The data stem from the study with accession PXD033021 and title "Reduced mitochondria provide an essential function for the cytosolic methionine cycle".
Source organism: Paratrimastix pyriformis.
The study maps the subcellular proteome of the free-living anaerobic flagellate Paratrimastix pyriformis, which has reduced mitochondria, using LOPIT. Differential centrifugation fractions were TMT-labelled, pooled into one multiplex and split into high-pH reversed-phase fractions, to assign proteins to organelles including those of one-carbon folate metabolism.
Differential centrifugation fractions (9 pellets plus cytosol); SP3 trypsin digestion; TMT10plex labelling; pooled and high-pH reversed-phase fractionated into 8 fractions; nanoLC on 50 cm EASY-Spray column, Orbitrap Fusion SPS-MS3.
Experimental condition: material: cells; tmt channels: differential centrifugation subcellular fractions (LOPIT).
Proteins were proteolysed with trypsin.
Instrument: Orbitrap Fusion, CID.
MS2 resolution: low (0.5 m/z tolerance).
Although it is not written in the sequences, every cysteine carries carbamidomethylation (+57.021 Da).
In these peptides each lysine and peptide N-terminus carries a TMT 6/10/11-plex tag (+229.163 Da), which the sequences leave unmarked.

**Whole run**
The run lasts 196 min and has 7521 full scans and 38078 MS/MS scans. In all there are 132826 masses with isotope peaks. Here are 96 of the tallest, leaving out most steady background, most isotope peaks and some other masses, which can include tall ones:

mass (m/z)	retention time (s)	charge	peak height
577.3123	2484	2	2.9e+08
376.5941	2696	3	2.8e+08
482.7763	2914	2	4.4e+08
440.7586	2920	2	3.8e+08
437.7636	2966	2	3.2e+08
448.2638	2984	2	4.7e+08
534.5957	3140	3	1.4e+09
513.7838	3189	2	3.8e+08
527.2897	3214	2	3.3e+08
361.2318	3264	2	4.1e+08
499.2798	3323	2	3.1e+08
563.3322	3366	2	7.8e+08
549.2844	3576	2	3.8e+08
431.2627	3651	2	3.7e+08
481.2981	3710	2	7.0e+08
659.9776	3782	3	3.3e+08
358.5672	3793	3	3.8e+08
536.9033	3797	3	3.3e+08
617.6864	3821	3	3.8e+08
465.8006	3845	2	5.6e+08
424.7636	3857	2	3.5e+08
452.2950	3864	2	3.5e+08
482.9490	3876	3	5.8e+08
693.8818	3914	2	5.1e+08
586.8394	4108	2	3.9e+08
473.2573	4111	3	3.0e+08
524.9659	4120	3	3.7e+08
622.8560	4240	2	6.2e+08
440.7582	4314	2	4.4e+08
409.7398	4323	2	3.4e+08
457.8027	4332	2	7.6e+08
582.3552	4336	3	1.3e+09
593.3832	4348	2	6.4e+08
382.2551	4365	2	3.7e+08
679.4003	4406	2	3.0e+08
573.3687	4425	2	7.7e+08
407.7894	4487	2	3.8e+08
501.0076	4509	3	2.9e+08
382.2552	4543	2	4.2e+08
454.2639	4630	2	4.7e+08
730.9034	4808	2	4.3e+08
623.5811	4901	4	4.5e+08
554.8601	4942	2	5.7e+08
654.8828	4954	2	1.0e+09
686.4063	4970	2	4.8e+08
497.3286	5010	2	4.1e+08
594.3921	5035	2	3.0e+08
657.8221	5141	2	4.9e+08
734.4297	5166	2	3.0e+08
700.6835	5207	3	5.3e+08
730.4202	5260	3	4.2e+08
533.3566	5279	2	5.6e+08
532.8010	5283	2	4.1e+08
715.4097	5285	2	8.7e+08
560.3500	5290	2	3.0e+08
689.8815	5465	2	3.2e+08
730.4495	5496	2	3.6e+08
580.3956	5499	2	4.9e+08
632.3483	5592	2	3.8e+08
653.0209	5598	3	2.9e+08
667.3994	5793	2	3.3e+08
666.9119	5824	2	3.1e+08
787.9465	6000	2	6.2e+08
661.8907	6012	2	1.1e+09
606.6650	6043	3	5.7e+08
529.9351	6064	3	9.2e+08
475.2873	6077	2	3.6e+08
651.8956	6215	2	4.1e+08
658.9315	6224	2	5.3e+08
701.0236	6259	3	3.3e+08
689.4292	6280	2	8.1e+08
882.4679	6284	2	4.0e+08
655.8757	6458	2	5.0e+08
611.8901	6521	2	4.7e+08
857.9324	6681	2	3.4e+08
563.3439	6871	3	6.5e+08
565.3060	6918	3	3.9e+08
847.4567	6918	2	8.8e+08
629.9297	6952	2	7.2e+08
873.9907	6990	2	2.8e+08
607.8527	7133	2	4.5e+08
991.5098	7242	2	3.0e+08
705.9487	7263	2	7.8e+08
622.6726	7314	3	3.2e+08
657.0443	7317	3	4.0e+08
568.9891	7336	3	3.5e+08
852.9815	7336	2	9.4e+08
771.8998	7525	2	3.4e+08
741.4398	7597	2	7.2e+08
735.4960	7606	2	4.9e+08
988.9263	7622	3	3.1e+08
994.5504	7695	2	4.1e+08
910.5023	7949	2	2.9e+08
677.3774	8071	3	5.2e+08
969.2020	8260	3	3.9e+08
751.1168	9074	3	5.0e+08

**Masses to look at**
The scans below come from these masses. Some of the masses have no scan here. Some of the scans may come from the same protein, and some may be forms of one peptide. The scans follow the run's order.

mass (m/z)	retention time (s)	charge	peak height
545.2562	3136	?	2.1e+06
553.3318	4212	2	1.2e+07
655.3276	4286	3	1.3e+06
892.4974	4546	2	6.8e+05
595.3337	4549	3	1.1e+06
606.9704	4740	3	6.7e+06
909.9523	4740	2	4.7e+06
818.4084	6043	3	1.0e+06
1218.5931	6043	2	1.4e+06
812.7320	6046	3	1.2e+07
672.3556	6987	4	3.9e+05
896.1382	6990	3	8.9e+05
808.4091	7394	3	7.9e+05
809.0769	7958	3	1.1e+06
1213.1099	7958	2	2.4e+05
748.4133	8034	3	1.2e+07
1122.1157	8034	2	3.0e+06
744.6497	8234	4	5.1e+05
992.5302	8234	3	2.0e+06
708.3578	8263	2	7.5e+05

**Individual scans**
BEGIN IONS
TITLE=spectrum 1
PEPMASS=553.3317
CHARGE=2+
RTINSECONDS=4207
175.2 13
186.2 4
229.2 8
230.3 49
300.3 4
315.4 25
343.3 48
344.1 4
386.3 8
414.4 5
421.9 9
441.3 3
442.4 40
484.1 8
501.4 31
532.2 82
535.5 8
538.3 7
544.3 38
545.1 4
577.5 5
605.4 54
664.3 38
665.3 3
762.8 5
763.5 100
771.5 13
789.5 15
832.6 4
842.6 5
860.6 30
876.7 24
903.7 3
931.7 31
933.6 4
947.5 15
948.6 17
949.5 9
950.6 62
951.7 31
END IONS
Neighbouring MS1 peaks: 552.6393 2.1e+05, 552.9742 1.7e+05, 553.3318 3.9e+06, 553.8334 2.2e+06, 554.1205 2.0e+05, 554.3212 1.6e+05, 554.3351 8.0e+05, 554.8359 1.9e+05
What each peak is: y1 +R 175.2; y5 501.4; y6 +Y 664.3; y7 +V 763.5; b1 +I 343.3; b2 +V 442.4; b3 +Y 605.4; b5 +PS 789.5; b6 +A 860.6; b7 +A 931.7; y2-NH3 229.2; y3-NH3 300.3; y4-H2O 386.3; b5-H2O 771.5; b6-H2O 842.6; a1 315.4; a2 414.4; a3 577.5; a6 832.6; a7 903.7; parent-H2O^2 544.3; y6 13C 665.3
Assignment: IVYPSAAR
Confidence: confident

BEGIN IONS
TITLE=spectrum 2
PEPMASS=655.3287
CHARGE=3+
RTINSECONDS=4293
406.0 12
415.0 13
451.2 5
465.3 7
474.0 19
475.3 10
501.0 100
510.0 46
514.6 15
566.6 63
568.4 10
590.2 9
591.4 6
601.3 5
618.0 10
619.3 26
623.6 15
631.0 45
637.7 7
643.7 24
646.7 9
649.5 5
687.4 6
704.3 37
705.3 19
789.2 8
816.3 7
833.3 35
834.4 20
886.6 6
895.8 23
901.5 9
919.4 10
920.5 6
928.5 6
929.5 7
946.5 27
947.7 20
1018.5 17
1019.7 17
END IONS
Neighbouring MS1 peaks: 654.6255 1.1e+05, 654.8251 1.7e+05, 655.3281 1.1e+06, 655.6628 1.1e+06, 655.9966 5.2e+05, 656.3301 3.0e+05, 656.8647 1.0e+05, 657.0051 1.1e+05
What each peak is: y4 475.3; y5 +N(deam) 590.2; y6 +N 704.3; y7 +E 833.3; y8 +L 946.5; y8^2 474.0; b4 601.3; b7 +GCT 919.4; b8 +V 1018.5; b8^2 510.0; b9^2 +L 566.6; b10^2 +E 631.0; b13^2 +NN(deam)S 789.2; b15^2 +NV 895.8; y6-NH3 687.4; y7-NH3 816.3; y8-H2O 928.5; y8-NH3 929.5; b7-H2O 901.5; b8-H2O^2 501.0; b15-H2O^2 886.6; parent-H2O^3 649.5; y6 13C 705.3; y7 13C 834.4; b7 13C 920.5; y8 13C 947.7
Assignment: GQVSGCTVLENN(deam)SNVR
Confidence: leaning
Other possibilities: GQVSGCTVLEN(deam)NSNVR (doubtful)

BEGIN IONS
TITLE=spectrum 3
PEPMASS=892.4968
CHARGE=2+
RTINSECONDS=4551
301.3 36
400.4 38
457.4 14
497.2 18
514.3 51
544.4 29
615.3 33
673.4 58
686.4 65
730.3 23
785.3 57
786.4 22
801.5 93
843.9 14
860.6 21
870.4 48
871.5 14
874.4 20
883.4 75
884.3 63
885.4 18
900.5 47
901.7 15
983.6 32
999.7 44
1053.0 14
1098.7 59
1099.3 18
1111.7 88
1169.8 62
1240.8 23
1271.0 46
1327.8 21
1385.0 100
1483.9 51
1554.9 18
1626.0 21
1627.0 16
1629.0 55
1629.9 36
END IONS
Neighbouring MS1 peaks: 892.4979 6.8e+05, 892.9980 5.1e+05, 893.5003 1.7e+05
What each peak is: y4 514.3; y5 +T 615.3; y6 +A 686.4; y7 +V 785.3; y9 +VV 983.6; y11 +GA 1111.7; y12 +E 1240.8; y13 +S 1327.8; y14 +G 1385.0; y15 +V 1483.9; b1 +A 301.3; b2 +V 400.4; b3 +G 457.4; b4 +S 544.4; b5 +E 673.4; b6 +G 730.3; b7 +A 801.5; b8 +V 900.5; b9 +V 999.7; b10 +V 1098.7; b11 +A 1169.8; b12 +T 1271.0; y4-NH3 497.2; parent-H2O^2 883.4; y7 13C 786.4
Assignment: AVGSEGAVVVATPNQR
Confidence: confident

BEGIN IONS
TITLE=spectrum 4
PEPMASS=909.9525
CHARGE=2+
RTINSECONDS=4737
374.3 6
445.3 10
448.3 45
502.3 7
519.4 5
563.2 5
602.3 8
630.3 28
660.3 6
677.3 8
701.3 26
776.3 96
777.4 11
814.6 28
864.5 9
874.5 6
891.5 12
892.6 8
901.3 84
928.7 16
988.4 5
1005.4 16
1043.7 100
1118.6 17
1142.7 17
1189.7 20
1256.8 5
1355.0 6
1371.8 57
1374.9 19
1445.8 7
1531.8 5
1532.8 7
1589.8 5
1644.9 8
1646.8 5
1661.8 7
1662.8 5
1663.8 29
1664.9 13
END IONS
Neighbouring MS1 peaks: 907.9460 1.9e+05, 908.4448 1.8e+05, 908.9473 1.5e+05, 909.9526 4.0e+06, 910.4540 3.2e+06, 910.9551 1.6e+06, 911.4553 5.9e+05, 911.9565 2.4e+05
What each peak is: y3 +CIR 448.3; y4 +D 563.2; y5 +N 677.3; y6 +V 776.3; y7 +D 891.5; y8 +N 1005.4; y9 +L 1118.6; y10 +A 1189.7; y12 +GQ 1374.9; y13 +A 1445.8; y14 +S 1532.8; b2 +GS 374.3; b3 +A 445.3; b4 +G 502.3; b5 +Q 630.3; b6 +A 701.3; b7 +L 814.6; b8 +N 928.7; b9 +D 1043.7; b10 +V 1142.7; b11 +N 1256.8; b12 +D 1371.8; b13 +C 1531.8; b14 +I 1644.9; y5-NH3 660.3; y7-NH3 874.5; y8-NH3 988.4; a5 602.3; parent-H2O^2 901.3; y6 13C 777.4; y7 13C 892.6
Assignment: GSAGQALNDVNDCIR
Confidence: confident

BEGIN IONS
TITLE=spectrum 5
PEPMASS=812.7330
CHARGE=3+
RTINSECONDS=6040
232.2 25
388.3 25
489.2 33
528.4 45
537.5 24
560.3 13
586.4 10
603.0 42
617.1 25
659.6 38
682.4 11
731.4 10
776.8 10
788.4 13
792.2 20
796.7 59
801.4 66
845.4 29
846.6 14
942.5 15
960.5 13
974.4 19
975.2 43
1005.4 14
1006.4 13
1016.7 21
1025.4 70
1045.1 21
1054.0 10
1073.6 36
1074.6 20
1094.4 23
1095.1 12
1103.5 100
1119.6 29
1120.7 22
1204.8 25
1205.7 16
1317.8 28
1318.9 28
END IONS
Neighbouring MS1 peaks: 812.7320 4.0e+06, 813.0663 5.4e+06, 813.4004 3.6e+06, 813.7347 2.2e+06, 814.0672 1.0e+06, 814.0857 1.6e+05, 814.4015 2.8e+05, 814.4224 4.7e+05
What each peak is: y2 +GR 232.2; y4 +GV 388.3; y5 +T 489.2; y7 +NQ 731.4; y8 +G 788.4; y9 +G 845.4; y10 +C 1005.4; y11 +N 1119.6; y11^2 560.3; y12^2 +I 617.1; y13^2 +M 682.4; b4 586.4; b8 960.5; b9 +I 1073.6; b9^2 537.5; b10 +M 1204.8; b10^2 603.0; b11 +I 1317.8; b11^2 659.6; b13^2 +NC 796.7; b17^2 974.4; b18^2 +T 1025.4; b8-H2O 942.5; b20-H2O^2 1094.4; b9 13C 1074.6; y11 13C 1120.7; b10 13C 1205.7; b11 13C 1318.9
Assignment: TALADGDSIMINCGGNQTGVGR
Confidence: confident

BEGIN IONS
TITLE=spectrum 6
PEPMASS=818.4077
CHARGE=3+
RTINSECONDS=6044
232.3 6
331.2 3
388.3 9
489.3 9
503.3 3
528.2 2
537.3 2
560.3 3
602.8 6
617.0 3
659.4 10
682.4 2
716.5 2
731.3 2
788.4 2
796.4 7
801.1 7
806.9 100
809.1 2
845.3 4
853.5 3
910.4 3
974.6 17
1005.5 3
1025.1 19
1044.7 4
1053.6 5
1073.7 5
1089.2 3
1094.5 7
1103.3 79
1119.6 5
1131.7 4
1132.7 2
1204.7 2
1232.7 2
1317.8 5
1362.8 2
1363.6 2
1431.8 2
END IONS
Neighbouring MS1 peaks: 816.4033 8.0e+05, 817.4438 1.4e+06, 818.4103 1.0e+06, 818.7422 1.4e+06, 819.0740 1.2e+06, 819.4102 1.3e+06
What each peak is: y2 +GR 232.3; y4 +GV 388.3; y5 +T 489.3; y8 +GNQ 788.4; y10 +CG 1005.5; y10^2 503.3; y11 +N 1119.6; y11^2 560.3; y12 +I 1232.7; y12^2 617.0; b9 1073.7
Assignment: TALADGDSIM(ox)INCGGNQTGVGR as its M+1 isotope
Confidence: fairly confident

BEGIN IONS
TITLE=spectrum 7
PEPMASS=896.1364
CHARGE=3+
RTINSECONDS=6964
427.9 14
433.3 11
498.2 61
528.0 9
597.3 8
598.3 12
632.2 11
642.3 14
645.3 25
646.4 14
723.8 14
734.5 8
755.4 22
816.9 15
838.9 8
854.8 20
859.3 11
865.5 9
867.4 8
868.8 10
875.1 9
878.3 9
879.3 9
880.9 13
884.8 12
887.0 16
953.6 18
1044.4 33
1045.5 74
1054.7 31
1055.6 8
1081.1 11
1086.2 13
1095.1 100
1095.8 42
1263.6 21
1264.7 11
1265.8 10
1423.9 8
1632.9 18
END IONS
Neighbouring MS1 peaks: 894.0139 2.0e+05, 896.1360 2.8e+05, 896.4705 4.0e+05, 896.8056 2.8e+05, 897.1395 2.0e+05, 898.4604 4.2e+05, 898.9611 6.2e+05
What each peak is: y4 498.2; y5 +V 597.3; y6 +H 734.5; y7 +M 865.5; y7^2 433.3; y10 +PDW 1263.6; y14 1632.9; y14^2 816.9; y15^2 +T 867.4; b5 642.3; b6 +L 755.4; b7 +V 854.8; b7^2 427.9; b8 +V 953.6; b9 +T 1054.7; b9^2 528.0; b13 1423.9; b18^2 1045.5; b19^2 +V 1095.1; b19-H2O^2 1086.2; b9 13C 1055.6; y10 13C 1264.7
Assignment: GAQVGLVVTPASNPDWMHVPPER
Confidence: fairly confident

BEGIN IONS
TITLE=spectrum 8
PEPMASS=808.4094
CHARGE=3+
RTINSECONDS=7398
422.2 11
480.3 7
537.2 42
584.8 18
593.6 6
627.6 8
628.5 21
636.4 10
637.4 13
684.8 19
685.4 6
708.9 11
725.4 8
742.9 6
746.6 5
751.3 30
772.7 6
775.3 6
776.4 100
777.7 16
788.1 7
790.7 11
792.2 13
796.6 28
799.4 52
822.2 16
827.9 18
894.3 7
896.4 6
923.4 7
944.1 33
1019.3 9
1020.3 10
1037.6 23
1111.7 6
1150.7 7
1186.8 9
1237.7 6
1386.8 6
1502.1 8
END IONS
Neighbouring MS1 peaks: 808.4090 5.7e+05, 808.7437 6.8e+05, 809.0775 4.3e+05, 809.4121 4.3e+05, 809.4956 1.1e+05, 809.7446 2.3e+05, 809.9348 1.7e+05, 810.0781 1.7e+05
What each peak is: y3 +SCR 422.2; y4 +D 537.2; y5 +V 636.4; y6 +D 751.3; y7 +A 822.2; y8 +T 923.4; y9 +N 1037.6; y10 +I 1150.7; y11 +S 1237.7; b9 1186.8; b10^2 +S 637.4; b11 +I 1386.8; b16^2 944.1; y9-H2O 1019.3; y9-NH3 1020.3; b10-H2O^2 628.5; b11-H2O^2 684.8; b14-H2O^2 827.9
Assignment: CVSTVPLSLSINTADVDSCR
Confidence: confident

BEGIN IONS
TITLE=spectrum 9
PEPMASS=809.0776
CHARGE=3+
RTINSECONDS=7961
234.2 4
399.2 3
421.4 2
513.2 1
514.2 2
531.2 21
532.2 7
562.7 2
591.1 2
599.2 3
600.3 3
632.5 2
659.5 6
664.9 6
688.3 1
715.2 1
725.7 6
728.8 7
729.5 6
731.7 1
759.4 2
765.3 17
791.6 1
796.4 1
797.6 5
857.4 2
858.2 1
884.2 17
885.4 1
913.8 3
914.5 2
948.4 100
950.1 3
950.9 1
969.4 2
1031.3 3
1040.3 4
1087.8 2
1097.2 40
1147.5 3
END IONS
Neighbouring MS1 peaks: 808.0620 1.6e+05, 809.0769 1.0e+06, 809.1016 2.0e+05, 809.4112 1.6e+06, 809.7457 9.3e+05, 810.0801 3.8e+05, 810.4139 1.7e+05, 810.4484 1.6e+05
What each peak is: y2 +TN 234.2; y5 +PSI 531.2; y6 +Q 659.5; y17^2 950.1; b6^2 421.4; b8^2 +PW 562.7; b10^2 +GF 664.9; b12^2 +GA 728.8; b14^2 +YF 884.2; b15^2 +Q 948.4; y5-NH3 514.2; y5 13C 532.2
Assignment: APEASRPWGFGAYFQPSITN
Confidence: confident

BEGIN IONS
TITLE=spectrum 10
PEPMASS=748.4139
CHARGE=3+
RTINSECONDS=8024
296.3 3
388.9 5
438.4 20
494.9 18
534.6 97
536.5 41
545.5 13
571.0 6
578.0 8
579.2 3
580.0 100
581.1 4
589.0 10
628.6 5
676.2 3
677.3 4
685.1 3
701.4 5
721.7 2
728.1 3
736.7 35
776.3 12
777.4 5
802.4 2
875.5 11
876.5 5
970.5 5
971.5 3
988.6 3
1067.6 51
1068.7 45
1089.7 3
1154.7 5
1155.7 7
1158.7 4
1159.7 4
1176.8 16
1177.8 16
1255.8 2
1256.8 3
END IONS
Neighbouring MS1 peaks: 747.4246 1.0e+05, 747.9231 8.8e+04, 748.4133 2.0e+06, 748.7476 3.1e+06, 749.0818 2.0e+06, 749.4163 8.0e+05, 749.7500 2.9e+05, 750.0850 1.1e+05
What each peak is: y6 701.4; y7 +T 802.4; y10 +PPA 1067.6; y10^2 534.6; y11 +S 1154.7; y11^2 578.0; y13^2 +LT 685.1; b5 677.3; b6 +V 776.3; b7 +V 875.5; b7^2 438.4; b8 +L 988.6; b8^2 494.9; b9 +T 1089.7; b9^2 545.5; b10 +S 1176.8; b10^2 589.0; b10-H2O 1158.7; b10-H2O^2 580.0; b6 13C 777.4; b7 13C 876.5
Assignment: GGFDAVVLTSPPATGQDLLR
Confidence: fairly confident

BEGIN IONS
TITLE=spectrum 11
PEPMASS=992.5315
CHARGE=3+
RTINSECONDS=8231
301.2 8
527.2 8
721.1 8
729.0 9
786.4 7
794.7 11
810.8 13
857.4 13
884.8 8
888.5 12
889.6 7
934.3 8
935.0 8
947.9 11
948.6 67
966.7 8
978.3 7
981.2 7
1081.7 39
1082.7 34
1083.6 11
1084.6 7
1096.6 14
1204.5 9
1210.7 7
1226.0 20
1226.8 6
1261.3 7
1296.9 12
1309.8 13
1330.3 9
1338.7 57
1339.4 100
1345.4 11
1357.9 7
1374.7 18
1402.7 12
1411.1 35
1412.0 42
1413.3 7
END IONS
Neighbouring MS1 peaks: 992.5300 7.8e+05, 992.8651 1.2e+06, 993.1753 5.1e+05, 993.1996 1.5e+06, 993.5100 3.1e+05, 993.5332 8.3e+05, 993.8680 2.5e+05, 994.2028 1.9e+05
What each peak is: y10 1081.7; y24^2 1338.7; b1 +A 301.2; b3 +PE 527.2; b12^2 729.0; b13^2 +Y 810.8; b15^2 +FQ 947.9; b20^2 1204.5; y9-H2O 966.7; b18^2 or a8 1096.6
Assignment: APEASRPWGFGAYFQPSITNIAPIR
Confidence: fairly confident

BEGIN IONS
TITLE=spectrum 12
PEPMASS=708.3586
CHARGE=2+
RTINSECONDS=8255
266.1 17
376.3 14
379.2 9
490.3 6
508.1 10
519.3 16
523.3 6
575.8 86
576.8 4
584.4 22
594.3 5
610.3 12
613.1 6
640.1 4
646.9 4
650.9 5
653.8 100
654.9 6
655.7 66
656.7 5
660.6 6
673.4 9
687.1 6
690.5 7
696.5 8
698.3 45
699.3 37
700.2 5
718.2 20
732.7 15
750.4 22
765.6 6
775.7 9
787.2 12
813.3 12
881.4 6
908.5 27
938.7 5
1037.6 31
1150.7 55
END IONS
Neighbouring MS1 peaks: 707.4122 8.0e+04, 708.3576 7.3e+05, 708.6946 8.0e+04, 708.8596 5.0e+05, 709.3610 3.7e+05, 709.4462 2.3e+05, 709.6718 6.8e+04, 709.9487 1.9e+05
What each peak is: y2 +CS 266.1; y3 +L 379.2; y4 +E 508.1; y6 +PI 718.2; y7 +Y 881.4; b4 698.3; b6 +PI 908.5; b7 +E 1037.6; b8 +L 1150.7; y4-H2O 490.3
Assignment: FASYPIELCS
Confidence: confident

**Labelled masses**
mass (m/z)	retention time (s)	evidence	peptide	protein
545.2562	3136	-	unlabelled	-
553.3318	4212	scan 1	IVYPSAAR	HECT E3 ubiquitin ligase (A0ABQ8U8Q8)
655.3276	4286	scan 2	GQVSGCTVLENN(deam)SNVR (site uncertain)	HECT E3 ubiquitin ligase (A0ABQ8U8Q8)
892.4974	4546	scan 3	AVGSEGAVVVATPNQR	HECT E3 ubiquitin ligase (A0ABQ8U8Q8)
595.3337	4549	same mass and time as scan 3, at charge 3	AVGSEGAVVVATPNQR	HECT E3 ubiquitin ligase (A0ABQ8U8Q8)
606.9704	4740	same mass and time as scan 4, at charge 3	GSAGQALNDVNDCIR	HECT E3 ubiquitin ligase (A0ABQ8U8Q8)
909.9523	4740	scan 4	GSAGQALNDVNDCIR	HECT E3 ubiquitin ligase (A0ABQ8U8Q8)
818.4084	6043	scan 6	TALADGDSIM(ox)INCGGNQTGVGR as its M+1 isotope	HECT E3 ubiquitin ligase (A0ABQ8U8Q8)
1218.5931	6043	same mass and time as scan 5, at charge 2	TALADGDSIMINCGGNQTGVGR	HECT E3 ubiquitin ligase (A0ABQ8U8Q8)
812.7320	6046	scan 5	TALADGDSIMINCGGNQTGVGR	HECT E3 ubiquitin ligase (A0ABQ8U8Q8)
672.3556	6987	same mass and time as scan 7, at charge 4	GAQVGLVVTPASNPDWMHVPPER	HECT E3 ubiquitin ligase (A0ABQ8U8Q8)
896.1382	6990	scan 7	GAQVGLVVTPASNPDWMHVPPER	HECT E3 ubiquitin ligase (A0ABQ8U8Q8)
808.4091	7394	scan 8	CVSTVPLSLSINTADVDSCR	HECT E3 ubiquitin ligase (A0ABQ8U8Q8)
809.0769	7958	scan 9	APEASRPWGFGAYFQPSITN	HECT E3 ubiquitin ligase (A0ABQ8U8Q8)
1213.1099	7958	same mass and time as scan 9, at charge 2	APEASRPWGFGAYFQPSITN	HECT E3 ubiquitin ligase (A0ABQ8U8Q8)
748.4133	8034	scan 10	GGFDAVVLTSPPATGQDLLR	HECT E3 ubiquitin ligase (A0ABQ8U8Q8)
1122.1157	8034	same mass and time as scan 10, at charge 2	GGFDAVVLTSPPATGQDLLR	HECT E3 ubiquitin ligase (A0ABQ8U8Q8)
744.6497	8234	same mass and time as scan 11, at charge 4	APEASRPWGFGAYFQPSITNIAPIR	HECT E3 ubiquitin ligase (A0ABQ8U8Q8)
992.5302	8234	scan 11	APEASRPWGFGAYFQPSITNIAPIR	HECT E3 ubiquitin ligase (A0ABQ8U8Q8)
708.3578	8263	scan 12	FASYPIELCS	HECT E3 ubiquitin ligase (A0ABQ8U8Q8)

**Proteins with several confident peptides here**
- Scans 1, 2, 3, 4, 5, 6, 7, 8, 9, 10, 11 and 12: 11 peptides of HECT E3 ubiquitin ligase (PAPYR_11101, A0ABQ8U8Q8). These scans cover residues 1681-1690, 1721-1744, 1786-1805, 1847-1869, 1959-1978, 2640-2654, 2831-2868 and 2882-2906 of its 3582 residues.